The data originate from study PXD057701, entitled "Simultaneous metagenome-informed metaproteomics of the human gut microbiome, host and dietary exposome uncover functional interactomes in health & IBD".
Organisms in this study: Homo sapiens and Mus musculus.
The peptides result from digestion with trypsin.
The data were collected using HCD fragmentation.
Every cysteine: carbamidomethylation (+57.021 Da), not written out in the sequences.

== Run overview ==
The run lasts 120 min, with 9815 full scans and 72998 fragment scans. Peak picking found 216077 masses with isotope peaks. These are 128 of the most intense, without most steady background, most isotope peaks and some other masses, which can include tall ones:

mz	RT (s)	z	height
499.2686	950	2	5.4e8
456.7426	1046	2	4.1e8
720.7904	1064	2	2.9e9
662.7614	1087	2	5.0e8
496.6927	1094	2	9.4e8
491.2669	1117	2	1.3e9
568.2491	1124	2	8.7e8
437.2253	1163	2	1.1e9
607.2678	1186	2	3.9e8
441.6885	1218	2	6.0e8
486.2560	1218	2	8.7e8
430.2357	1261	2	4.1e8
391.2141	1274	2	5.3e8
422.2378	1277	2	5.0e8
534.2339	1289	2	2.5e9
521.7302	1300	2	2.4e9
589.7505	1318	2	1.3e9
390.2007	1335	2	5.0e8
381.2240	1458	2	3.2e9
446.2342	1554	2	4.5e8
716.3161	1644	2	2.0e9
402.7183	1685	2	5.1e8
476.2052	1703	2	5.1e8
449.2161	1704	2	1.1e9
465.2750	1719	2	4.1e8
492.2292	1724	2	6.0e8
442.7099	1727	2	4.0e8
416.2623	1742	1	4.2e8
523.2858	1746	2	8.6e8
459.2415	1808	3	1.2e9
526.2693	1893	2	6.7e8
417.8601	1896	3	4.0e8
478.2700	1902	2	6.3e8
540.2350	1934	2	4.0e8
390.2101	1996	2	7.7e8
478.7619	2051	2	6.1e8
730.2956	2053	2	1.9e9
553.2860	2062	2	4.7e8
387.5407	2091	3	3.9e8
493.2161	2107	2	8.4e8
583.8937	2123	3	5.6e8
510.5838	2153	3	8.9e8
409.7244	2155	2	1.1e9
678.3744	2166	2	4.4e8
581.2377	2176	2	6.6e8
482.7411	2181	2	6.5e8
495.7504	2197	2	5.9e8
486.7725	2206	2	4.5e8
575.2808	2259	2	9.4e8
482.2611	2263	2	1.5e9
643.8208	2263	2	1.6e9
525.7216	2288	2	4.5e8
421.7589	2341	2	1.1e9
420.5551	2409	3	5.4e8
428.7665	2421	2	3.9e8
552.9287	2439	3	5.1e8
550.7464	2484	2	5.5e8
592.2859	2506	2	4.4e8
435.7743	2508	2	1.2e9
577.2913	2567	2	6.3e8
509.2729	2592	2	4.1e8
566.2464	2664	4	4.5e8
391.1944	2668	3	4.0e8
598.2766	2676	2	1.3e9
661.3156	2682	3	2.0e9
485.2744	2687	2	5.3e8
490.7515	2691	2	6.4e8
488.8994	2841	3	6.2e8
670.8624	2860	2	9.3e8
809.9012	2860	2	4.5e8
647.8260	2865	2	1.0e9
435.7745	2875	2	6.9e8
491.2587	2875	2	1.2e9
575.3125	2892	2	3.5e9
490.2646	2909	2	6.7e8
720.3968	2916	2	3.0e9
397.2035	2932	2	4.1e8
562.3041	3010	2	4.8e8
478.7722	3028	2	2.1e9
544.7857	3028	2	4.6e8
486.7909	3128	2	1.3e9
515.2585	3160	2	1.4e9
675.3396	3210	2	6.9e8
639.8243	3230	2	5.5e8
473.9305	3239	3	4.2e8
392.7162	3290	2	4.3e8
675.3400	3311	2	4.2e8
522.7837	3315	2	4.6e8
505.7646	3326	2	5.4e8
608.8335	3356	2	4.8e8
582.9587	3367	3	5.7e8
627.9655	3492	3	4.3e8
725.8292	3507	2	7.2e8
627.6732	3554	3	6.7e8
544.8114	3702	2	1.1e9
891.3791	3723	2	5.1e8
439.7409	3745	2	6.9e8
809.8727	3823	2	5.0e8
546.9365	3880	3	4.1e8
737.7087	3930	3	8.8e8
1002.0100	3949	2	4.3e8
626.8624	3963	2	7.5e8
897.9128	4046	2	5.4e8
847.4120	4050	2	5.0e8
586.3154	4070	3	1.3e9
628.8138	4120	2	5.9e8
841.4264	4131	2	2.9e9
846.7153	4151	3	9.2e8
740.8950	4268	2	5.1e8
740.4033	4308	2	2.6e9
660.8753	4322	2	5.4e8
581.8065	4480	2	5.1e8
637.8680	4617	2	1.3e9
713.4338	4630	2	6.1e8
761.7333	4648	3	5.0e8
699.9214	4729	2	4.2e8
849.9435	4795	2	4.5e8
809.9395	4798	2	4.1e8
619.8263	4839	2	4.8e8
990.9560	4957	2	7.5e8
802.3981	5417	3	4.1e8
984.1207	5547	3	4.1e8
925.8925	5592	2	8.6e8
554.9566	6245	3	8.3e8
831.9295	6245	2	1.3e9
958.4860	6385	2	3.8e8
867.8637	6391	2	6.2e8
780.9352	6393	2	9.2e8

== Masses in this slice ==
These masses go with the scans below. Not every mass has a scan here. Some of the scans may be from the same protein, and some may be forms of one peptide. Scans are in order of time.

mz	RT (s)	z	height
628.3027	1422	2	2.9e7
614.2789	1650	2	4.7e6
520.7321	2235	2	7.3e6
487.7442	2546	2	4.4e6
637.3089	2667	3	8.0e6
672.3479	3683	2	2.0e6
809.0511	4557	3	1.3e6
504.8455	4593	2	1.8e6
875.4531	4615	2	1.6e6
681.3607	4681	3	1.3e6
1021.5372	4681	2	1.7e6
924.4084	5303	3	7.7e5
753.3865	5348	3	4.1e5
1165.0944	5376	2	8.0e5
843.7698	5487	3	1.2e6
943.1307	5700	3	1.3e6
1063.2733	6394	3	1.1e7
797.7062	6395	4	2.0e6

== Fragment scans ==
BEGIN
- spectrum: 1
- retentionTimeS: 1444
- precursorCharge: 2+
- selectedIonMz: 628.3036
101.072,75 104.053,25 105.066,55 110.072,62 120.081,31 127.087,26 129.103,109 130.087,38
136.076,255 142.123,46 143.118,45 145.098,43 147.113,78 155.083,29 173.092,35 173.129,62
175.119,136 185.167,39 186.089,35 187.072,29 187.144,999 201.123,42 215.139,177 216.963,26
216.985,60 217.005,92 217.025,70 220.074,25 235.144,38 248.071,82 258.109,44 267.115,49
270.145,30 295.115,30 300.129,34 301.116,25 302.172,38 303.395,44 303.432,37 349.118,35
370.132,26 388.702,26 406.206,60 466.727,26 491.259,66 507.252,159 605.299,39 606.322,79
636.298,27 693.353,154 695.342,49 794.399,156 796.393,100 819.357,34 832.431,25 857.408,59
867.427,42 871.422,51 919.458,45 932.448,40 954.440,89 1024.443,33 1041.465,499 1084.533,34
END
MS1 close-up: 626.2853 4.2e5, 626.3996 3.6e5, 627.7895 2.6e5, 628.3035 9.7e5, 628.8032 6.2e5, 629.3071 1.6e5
Call: TISCTSVTSSGR - almost certain
Source protein: Resistin-like beta (Retnlb, Q99P86, Mus musculus)
Peaks accounted for: 173.13: internal IS-CO, 175.12: y1+, 187.14: a2+, 201.12: internal IS, 215.14: b2+, 220.07: internal SC-CO, 248.07: internal SC, 302.17: b3+, 349.12: internal SCT, 388.70: y8-H2O++, 406.21: y4+, 507.25: y5+, 606.32: y6+, 693.35: y7+, 794.40: y8+, 954.44: y9+, 1041.47: y10+
Another precursor seems to contribute: ADNSATGFGTGTR/2 at m/z 627.79, with 187.07: b2+, 301.12: b3+, 491.26: y5+, 796.39: y8+, 867.43: y9+

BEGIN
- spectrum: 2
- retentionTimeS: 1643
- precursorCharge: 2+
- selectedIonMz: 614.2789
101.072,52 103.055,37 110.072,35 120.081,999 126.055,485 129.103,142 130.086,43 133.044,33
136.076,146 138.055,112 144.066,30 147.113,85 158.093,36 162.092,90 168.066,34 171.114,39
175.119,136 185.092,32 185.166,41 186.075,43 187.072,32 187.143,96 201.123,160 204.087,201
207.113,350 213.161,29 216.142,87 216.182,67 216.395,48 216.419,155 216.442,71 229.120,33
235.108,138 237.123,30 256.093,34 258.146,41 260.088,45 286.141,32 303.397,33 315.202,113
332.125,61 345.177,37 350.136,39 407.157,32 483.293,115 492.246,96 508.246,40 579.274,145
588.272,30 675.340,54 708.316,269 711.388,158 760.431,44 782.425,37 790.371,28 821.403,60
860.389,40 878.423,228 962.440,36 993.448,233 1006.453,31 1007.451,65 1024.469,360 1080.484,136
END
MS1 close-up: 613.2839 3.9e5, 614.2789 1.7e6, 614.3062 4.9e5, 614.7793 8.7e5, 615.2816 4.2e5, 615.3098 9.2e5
Call: FSDGLESN[+203.0794]R - highly likely
Source protein: Complement C4-B (C4b, P01029, Mus musculus) (or a close relative)
Peaks accounted for: 120.08: Imm-F, 158.09: y1-NH3+, 171.11: internal GL, 175.12: y1+, 207.11: a2+, 235.11: b2+, 260.09: internal SDG, 286.14: internal DGL, 332.13: b3-H2O+, 350.14: b3+, 407.16: b4+, 492.25: y2+, 579.27: y3+, 708.32: y4+, 821.40: y5+, 878.42: y6+, 993.45: y7+, 1080.48: y8+

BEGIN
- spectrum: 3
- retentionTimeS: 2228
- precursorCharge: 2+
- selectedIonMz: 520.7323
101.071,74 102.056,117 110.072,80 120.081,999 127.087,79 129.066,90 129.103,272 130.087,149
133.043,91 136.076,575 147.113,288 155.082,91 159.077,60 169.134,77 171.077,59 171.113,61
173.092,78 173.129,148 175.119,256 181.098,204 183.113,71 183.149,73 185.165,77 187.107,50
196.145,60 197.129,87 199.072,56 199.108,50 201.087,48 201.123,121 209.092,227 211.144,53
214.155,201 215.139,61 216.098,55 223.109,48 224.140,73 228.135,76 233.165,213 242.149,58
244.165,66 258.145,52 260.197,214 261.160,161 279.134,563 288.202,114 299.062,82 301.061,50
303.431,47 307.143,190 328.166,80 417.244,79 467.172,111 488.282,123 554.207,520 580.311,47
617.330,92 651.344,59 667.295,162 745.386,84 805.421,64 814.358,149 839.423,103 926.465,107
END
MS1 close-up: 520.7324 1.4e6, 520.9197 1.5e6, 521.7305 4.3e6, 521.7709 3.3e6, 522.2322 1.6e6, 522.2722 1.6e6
Call: EPFLSCCK - almost certain
Source protein: Complement C4-B (C4b, P01029, Mus musculus) (or a close relative)
Peaks accounted for: 102.06: a1+, 120.08: Imm-F, 129.10: y1-H2O+, 130.09: y1-NH3+, 133.04: Imm-C(cam), 147.11: y1+, 199.11: a2+, 209.09: b2-H2O+, 307.14: y2+, 467.17: y3+, 554.21: y4+, 667.30: y5+, 814.36: y6+

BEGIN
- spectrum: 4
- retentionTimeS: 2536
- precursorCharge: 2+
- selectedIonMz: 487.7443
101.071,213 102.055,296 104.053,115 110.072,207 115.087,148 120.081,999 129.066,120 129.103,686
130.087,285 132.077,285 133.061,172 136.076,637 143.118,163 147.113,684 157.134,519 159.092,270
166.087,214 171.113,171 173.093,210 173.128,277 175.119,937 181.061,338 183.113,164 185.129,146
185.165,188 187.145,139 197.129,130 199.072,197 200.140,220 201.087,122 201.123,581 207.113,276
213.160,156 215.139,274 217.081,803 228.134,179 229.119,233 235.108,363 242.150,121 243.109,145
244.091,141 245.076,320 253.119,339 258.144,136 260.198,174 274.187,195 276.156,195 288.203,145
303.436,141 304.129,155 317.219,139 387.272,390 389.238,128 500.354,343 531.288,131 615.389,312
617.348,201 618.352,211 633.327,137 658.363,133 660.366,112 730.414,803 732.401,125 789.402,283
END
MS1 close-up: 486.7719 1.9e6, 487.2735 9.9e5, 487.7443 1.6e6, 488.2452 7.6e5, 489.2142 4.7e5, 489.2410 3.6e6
Call: DEDDILVR - almost certain
Source protein: Complement C4-B (C4b, P01029, Mus musculus)
Peaks accounted for: 102.06: Imm-E, 175.12: y1+, 217.08: a2+, 245.08: b2+, 274.19: y2+, 387.27: y3+, 500.35: y4+, 615.39: y5+, 730.41: y6+

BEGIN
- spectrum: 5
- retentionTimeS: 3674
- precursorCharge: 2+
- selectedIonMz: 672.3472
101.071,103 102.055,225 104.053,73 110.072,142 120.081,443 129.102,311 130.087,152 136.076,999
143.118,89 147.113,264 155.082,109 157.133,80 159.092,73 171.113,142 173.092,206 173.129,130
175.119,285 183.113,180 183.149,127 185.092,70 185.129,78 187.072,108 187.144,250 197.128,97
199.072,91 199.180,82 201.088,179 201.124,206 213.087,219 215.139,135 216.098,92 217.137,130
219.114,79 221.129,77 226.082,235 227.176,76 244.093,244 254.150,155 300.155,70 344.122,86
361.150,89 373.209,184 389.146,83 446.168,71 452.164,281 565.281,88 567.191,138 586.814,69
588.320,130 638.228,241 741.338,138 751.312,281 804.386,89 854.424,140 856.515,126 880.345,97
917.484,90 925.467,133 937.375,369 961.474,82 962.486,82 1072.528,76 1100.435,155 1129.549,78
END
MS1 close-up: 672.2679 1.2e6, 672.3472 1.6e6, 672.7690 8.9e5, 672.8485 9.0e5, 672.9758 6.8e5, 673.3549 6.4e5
Call: TIPDISEPGTWK - highly likely
Source protein: Complement C4-B (C4b, P01029, Mus musculus) (or a close relative)
Peaks accounted for: 102.06: Imm-E, 129.10: y1-H2O+, 130.09: y1-NH3+, 147.11: y1+, 159.09: Imm-W, 187.14: a2+, 197.13: b2-H2O+, 215.14: b2+, 565.28: y10++, 588.32: y5+, 804.39: y7+, 917.48: y8+, 1129.55: y10+

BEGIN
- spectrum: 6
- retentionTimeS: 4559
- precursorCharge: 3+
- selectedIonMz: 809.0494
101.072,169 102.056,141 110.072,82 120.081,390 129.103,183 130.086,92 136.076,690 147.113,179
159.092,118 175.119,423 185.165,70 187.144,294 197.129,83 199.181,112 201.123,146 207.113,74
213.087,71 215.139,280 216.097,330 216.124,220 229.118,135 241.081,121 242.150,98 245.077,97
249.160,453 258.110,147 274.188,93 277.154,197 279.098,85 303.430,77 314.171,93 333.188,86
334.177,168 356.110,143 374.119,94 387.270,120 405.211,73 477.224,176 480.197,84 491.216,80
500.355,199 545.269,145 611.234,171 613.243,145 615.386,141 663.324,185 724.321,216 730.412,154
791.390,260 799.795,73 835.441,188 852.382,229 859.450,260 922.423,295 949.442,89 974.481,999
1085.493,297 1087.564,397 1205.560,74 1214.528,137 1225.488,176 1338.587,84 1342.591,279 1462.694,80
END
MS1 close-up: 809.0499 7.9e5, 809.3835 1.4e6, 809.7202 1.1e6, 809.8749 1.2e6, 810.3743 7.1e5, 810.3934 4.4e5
Against scan 4, this peptide measures about 1450.65 Da heavier. Recurring here: scan 4's y1+, y2+, y3+, y4+, y5+ and y6+.
Call: NNHNMLQEEDLIDEDDILVR - almost certain
Source protein: Complement C4-B (C4b, P01029, Mus musculus)
Peaks accounted for: 101.07: Imm-Q, 102.06: Imm-E, 110.07: Imm-H, 175.12: y1+, 274.19: y2+, 356.11: internal EED-H2O, 374.12: internal EED, 387.27: y3+, 480.20: b4+, 491.22: b8++, 500.36: y4+, 611.23: b5+, 613.24: b10++, 615.39: y5+, 724.32: b6+, 730.41: y6+, 852.38: b7+, 859.45: y7+, 974.48: y8+, 1087.56: y9+, 1225.49: b10+, 1338.59: b11+
Another precursor seems to contribute: YLGAEYMQSVGNMR/2 at m/z 809.87, with 277.15: b2+, 334.18: b3+, 405.21: b4+, 477.22: y4+, 663.32: y6+, 922.42: y8+, 1085.49: y9+, 1214.53: y10+, 1342.59: y12+

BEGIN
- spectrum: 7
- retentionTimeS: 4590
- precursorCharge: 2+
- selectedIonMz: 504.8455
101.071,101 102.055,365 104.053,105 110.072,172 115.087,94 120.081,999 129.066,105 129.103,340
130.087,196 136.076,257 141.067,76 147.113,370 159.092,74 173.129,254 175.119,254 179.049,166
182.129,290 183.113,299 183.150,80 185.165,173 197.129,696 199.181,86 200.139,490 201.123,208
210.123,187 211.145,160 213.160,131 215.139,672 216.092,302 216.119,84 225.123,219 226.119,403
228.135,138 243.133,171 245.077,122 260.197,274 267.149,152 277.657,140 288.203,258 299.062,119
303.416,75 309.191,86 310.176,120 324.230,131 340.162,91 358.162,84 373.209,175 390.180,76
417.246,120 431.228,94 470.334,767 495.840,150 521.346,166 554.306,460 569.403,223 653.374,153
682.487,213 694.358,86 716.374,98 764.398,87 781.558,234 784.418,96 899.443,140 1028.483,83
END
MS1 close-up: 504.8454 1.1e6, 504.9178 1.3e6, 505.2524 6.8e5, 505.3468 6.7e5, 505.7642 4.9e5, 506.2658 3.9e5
Call: no confident match

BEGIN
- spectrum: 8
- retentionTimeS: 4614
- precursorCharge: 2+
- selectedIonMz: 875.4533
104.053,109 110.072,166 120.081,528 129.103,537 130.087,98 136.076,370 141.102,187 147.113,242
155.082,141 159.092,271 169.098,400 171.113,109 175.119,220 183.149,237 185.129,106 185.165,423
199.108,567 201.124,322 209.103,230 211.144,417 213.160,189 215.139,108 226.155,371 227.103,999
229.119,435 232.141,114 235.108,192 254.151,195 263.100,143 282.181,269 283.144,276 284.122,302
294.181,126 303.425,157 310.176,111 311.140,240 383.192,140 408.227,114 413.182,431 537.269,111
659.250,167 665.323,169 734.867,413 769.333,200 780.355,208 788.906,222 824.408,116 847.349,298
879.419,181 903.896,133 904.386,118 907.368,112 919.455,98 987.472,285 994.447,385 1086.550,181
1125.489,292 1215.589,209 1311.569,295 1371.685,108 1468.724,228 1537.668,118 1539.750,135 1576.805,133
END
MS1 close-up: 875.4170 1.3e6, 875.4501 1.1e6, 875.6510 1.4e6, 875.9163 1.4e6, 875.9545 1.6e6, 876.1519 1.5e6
Call: LPAPGVEVYCLYGVGR - almost certain
Source protein: Phosphatidylcholine-sterol acyltransferase (Lcat, P16301, Mus musculus)
Peaks accounted for: 136.08: Imm-Y, 175.12: y1+, 183.15: a2+, 211.14: b2+, 232.14: y2+, 254.15: internal PGV, 282.18: b3+, 383.19: internal PGVE, 734.87: y13++, 824.41: y7+, 987.47: y8+, 1215.59: y10+, 1371.69: y12+, 1468.72: y13+, 1539.75: y14+

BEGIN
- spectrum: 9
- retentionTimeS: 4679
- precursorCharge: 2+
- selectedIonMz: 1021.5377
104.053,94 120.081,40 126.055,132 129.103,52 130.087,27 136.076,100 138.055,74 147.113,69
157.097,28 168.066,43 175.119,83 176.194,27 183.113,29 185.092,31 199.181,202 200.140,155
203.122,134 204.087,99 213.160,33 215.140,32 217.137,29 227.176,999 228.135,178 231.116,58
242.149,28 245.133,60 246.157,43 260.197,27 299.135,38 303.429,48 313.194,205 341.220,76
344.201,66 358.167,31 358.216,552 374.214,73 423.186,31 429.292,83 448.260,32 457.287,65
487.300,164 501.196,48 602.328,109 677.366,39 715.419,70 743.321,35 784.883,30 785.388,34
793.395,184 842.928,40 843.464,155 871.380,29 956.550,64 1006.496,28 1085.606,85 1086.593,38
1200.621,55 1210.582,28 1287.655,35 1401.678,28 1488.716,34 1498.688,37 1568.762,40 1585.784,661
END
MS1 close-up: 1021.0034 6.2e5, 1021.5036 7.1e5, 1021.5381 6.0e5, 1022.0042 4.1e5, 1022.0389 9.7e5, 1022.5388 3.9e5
Call: ILMVPSNSDEIQLDIQAR - almost certain
Source protein: Complement C4-B (C4b, P01029, Mus musculus) (or a close relative)
Peaks accounted for: 104.05: Imm-M, 157.10: internal PS-CO, 175.12: y1+, 185.09: internal PS, 199.18: a2+, 203.12: internal MV-CO, 217.14: internal LM-CO, 227.18: b2+, 231.12: internal MV, 242.15: internal IQ, 245.13: internal LM, 246.16: y2+, 299.14: internal PSN, 344.20: internal LMV, 358.22: b3+, 374.21: y3+, 429.29: a4+, 457.29: b4+, 487.30: y4+, 501.20: internal PSNSD, 602.33: y5+, 715.42: y6+, 784.88: y14-NH3++, 785.39: y14-NH3++ iso1, 793.40: y14++, 842.93: y15++, 843.46: y7+, 956.55: y8+, 1085.61: y9+, 1200.62: y10+, 1287.66: y11+, 1488.72: y13+, 1568.76: y14-NH3+, 1585.78: y14+

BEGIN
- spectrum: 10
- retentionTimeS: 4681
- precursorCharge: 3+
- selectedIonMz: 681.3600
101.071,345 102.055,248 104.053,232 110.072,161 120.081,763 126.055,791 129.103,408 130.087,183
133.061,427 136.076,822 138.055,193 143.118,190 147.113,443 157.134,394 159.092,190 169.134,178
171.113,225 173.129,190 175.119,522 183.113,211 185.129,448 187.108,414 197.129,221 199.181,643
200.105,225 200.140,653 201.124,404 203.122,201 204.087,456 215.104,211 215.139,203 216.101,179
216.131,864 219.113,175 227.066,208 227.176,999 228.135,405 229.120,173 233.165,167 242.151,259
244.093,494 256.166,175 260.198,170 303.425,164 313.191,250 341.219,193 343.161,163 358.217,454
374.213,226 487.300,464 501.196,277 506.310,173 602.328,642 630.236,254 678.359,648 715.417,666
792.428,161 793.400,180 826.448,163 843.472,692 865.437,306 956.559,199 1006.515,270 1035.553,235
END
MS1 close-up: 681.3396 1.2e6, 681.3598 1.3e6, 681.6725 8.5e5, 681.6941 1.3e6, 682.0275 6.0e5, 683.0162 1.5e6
Same neutral mass as scan 9, in a different charge state and at about the same time. Recurring here: that scan's y1+, y3+, y4+, y5+, y6+, y7+, y8+ and y14++.
Call: ILMVPSNSDEIQLDIQAR - almost certain
Source protein: Complement C4-B (C4b, P01029, Mus musculus) (or a close relative)
Peaks accounted for: 101.07: Imm-Q, 102.06: Imm-E, 104.05: Imm-M, 175.12: y1+, 199.18: a2+, 227.18: b2+, 358.22: b3+, 374.21: y3+, 487.30: y4+, 501.20: internal PSNSD, 602.33: y5+, 630.24: internal PSNSDE, 715.42: y6+, 793.40: y14++, 826.45: y7-NH3+, 843.47: y7+, 956.56: y8+

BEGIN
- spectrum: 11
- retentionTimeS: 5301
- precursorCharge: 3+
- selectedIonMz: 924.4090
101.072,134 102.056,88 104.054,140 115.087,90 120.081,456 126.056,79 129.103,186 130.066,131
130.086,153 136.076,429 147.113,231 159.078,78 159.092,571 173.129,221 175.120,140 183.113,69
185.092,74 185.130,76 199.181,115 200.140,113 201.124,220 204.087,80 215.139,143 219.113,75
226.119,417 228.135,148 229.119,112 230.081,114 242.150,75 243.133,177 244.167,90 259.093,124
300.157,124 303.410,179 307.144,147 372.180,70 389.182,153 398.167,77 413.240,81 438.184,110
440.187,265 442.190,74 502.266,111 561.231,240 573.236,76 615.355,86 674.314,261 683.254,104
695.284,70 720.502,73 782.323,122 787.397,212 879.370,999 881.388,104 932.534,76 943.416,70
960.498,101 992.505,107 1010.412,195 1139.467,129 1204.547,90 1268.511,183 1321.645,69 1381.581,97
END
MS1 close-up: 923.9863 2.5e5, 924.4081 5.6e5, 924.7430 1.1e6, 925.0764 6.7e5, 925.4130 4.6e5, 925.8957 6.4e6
Call: GDPQYLLDSNTWIEEMPSEQMCK - almost certain
Source protein: Complement C4-B (C4b, P01029, Mus musculus) (or a close relative)
Peaks accounted for: 101.07: Imm-Q, 102.06: Imm-E, 104.05: Imm-M, 129.10: y1-H2O+, 130.09: y1-NH3+, 136.08: Imm-Y, 147.11: y1+, 159.09: Imm-W, 185.09: internal PS, 201.12: internal LD-CO, 215.14: internal IE-CO, 226.12: internal PQ, 229.12: internal LD, 243.13: internal IE, 259.09: internal EE, 307.14: y2+, 372.18: internal IEE, 389.18: internal PQY, 398.17: b4+, 438.18: y3+, 440.19: y7++, 442.19: internal PSEQ, 502.27: internal PQYL, 561.23: b5+, 573.24: internal PSEQM, 615.36: internal PQYLL, 674.31: b6+, 695.28: y5+, 782.32: y6+, 787.40: b7+, 879.37: y7+, 1010.41: y8+, 1204.55: b11+, 1381.58: y11+

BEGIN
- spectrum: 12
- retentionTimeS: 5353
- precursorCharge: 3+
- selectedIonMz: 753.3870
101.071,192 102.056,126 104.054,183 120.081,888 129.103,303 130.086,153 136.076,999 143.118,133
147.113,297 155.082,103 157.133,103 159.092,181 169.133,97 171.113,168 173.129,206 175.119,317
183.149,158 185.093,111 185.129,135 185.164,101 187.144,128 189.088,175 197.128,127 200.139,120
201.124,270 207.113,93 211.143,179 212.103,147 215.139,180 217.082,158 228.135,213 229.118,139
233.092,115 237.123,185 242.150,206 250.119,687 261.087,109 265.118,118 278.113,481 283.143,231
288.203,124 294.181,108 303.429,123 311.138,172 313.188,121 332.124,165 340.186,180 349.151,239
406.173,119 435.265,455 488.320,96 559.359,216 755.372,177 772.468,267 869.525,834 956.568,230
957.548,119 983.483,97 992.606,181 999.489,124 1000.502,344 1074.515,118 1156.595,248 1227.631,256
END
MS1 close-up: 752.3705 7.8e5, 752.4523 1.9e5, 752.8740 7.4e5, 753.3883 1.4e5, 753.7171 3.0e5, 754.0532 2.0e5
Call: SEPLETMGSEGALSPGGVASLLR - highly likely
Source protein: Complement C4-B (C4b, P01029, Mus musculus)
Peaks accounted for: 102.06: Imm-E, 104.05: Imm-M, 175.12: y1+, 189.09: a2+, 212.10: internal PGG, 217.08: b2+, 228.14: internal GVA, 242.15: internal GAL, 288.20: y2+, 340.19: internal EPL, 435.27: y9++, 488.32: y4+, 559.36: y5+, 772.47: y8+, 869.53: y9+

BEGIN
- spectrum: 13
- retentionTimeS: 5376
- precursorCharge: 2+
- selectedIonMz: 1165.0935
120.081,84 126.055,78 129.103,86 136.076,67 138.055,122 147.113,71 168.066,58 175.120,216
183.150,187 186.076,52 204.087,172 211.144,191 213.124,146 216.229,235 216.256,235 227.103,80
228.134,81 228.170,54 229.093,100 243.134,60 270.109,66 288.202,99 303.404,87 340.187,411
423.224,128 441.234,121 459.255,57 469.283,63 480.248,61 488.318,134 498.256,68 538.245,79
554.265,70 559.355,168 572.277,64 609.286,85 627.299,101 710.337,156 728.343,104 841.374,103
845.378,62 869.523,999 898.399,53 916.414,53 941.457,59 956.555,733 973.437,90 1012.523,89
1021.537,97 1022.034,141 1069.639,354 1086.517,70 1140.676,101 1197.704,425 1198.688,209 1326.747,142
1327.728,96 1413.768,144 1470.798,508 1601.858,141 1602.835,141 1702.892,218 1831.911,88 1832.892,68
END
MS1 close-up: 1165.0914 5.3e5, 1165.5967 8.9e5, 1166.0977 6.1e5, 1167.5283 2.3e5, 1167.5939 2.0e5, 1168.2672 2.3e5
Relative to scan 12, the neutral mass is about 71.03 Da heavier. Shared peaks include that scan's y1+, y2+, y4+, y5+ and y9+.
Call: ASEPLETMGSEGALSPGGVASLLR - almost certain
Source protein: Complement C4-B (C4b, P01029, Mus musculus)
Peaks accounted for: 175.12: y1+, 183.15: internal PL-CO, 211.14: internal PL, 227.10: internal EP, 228.13: internal GVA, 243.13: internal LE, 270.11: b3-H2O+, 288.20: y2+, 340.19: internal EPL, 441.23: internal PLET, 480.25: b5-H2O+, 488.32: y4+, 498.26: b5+, 559.36: y5+, 572.28: internal PLETM, 609.29: b6-H2O+, 627.30: b6+, 710.34: b7-H2O+, 728.34: b7+, 841.37: b8-H2O+, 869.52: y9+, 898.40: b9-H2O+, 916.41: b9+, 956.56: y10+, 1012.52: y21-H2O++, 1021.54: y21++, 1022.03: y21++ iso1, 1069.64: y11+, 1140.68: y12+, 1197.70: y13+, 1326.75: y14+, 1413.77: y15+, 1470.80: y16+, 1601.86: y17+, 1702.89: y18+, 1831.91: y19+

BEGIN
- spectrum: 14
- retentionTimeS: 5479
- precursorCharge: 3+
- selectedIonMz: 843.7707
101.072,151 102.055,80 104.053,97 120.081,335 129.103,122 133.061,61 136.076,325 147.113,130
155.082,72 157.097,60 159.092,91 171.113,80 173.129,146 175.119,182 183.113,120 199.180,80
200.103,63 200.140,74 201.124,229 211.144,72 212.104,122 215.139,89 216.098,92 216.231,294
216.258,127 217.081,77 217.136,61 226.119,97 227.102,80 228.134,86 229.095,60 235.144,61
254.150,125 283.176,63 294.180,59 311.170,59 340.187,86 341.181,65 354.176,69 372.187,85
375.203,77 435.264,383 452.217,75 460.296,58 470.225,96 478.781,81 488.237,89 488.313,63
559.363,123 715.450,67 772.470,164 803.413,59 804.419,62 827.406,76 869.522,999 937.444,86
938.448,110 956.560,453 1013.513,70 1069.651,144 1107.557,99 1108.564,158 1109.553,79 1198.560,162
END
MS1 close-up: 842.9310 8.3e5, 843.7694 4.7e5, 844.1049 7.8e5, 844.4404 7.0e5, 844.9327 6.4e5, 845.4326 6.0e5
Relative to scan 13, this peptide measures about 200.12 Da heavier. Shared peaks include scan 13's y1+, y5+, y9+ and y10+.
Call: VTASEPLETMGSEGALSPGGVASLLR - highly likely
Source protein: Complement C4-B (C4b, P01029, Mus musculus)
Peaks accounted for: 102.06: Imm-E, 104.05: Imm-M, 129.10: internal GV-CO, 155.08: internal PG, 157.10: internal GV, 171.11: internal VA, 173.13: a2+, 175.12: y1+, 183.11: b2-H2O+, 201.12: b2+, 211.14: internal PL, 212.10: internal PGG, 217.08: internal SE, 227.10: internal EP, 228.13: internal GVA, 254.15: b3-H2O+, 311.17: internal PGGV, 340.19: internal EPL, 341.18: b4-H2O+, 435.26: y9++, 470.23: b5-H2O+, 478.78: y10++, 488.24: b5+, 559.36: y5+, 715.45: y7+, 772.47: y8+, 869.52: y9+, 956.56: y10+

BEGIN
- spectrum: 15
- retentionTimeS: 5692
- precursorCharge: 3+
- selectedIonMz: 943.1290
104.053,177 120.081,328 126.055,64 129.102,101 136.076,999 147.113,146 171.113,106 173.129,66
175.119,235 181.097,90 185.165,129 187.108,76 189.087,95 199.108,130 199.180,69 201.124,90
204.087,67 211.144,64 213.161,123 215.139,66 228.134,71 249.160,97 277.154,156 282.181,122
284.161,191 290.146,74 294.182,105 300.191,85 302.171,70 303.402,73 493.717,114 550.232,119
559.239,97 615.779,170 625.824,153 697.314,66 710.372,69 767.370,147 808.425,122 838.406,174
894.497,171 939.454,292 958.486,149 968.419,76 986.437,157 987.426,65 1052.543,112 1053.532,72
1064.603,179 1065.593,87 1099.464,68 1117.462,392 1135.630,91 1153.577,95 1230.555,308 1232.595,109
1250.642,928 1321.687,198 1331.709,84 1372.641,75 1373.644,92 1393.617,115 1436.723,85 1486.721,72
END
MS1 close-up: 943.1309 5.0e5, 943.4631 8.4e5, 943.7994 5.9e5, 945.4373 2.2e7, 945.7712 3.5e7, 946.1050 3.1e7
Call: LPQ[+0.9840]GCAEQTMIYLAPTLTASNYLDR - about even / LPQGCAEQ[+0.9840]TMIYLAPTLTASNYLDR - about even
Source protein: Complement C4-B (C4b, P01029, Mus musculus)
Fragments explained for the first candidate: 104.05: Imm-M, 136.08: Imm-Y, 171.11: internal PT-CO, 175.12: y1+, 181.10: internal PT-H2O, 199.11: internal PT, 211.14: b2+, 215.14: internal TL, 249.16: internal IY-CO, 277.15: internal IY, 282.18: internal LAP, 290.15: y2+, 625.82: y11++, 767.37: y6+, 838.41: y7+, 939.45: y8+, 968.42: b9-H2O+, 986.44: b9+, 1052.54: y9+, 1099.46: b10-H2O+, 1117.46: b10+, 1153.58: y10+, 1230.56: b11+, 1250.64: y11+, 1321.69: y12+, 1393.62: b12+

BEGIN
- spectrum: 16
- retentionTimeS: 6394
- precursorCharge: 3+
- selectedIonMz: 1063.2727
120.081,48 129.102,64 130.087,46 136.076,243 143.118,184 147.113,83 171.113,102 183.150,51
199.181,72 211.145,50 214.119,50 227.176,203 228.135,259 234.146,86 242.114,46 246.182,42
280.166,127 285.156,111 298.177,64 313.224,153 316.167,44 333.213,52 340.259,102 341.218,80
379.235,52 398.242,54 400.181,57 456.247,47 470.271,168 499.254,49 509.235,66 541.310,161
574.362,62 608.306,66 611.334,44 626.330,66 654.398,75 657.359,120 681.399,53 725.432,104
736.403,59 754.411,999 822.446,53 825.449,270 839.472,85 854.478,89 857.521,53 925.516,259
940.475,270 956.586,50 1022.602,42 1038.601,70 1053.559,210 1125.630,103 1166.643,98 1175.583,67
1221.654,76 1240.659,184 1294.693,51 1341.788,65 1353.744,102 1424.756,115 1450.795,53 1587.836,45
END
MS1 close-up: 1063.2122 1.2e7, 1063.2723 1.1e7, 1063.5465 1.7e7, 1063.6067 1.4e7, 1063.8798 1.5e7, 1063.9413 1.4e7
Call: LLLFSPSVVNLGTPLSVGVQLLDAPPGQEVK - almost certain
Source protein: Complement C4-B (C4b, P01029, Mus musculus) (or a close relative)
Peaks accounted for: 120.08: Imm-F, 129.10: y1-H2O+, 130.09: y1-NH3+, 143.12: internal LG-CO, 147.11: y1+, 171.11: internal LG, 183.15: internal PL-CO, 199.18: a2+, 211.15: internal PL, 214.12: internal VN, 227.18: b2+, 228.14: internal NL, 246.18: y2+, 280.17: internal PLS-H2O, 285.16: internal NLG, 298.18: internal PLS, 340.26: b3+, 341.22: internal VQL, 398.24: internal GVQL, 509.24: internal PPGQE, 574.36: b5+, 608.31: internal PPGQEV, 657.36: y6+, 736.40: y7-H2O+, 754.41: y7+, 825.45: y8+, 857.52: b8+, 940.48: y9+, 956.59: b9+, 1053.56: y10+, 1166.64: y11+, 1294.69: y12+, 1341.79: b13+, 1450.80: y14+

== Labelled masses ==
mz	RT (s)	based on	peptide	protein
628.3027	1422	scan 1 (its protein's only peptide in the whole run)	TISCTSVTSSGR	Retnlb (rests on one peptide)
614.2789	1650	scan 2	FSDGLESN[+203.0794]R	C4b (or a close relative)
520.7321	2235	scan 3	EPFLSCCK	C4b (or a close relative)
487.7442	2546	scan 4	DEDDILVR	C4b
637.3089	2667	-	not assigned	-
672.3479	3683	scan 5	TIPDISEPGTWK	C4b (or a close relative)
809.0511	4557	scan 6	NNHNMLQEEDLIDEDDILVR	C4b
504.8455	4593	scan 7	not assigned	-
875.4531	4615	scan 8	LPAPGVEVYCLYGVGR	Lcat
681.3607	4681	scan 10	ILMVPSNSDEIQLDIQAR	C4b (or a close relative)
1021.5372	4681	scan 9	ILMVPSNSDEIQLDIQAR	C4b (or a close relative)
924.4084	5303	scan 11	GDPQYLLDSNTWIEEMPSEQMCK	C4b (or a close relative)
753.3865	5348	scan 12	SEPLETMGSEGALSPGGVASLLR	C4b
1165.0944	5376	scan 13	ASEPLETMGSEGALSPGGVASLLR	C4b
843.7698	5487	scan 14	VTASEPLETMGSEGALSPGGVASLLR	C4b
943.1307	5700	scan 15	LPQ[+0.9840]GCAEQTMIYLAPTLTASNYLDR (site uncertain)	C4b
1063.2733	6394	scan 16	LLLFSPSVVNLGTPLSVGVQLLDAPPGQEVK	C4b (or a close relative)
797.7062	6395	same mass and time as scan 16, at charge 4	LLLFSPSVVNLGTPLSVGVQLLDAPPGQEVK	C4b (or a close relative)

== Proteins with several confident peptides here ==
- Scans 2, 3, 4, 5, 6, 9, 10, 11, 12, 13, 14, 15 and 16: 12 peptides of Complement C4-B (C4b, P01029, Mus musculus). These scans cover residues 23-53, 201-212, 217-225, 250-267, 728-735, 754-773, 976-1026 and 1691-1713 of its 1738 residues. 6 of the peptides could also come from a close relative.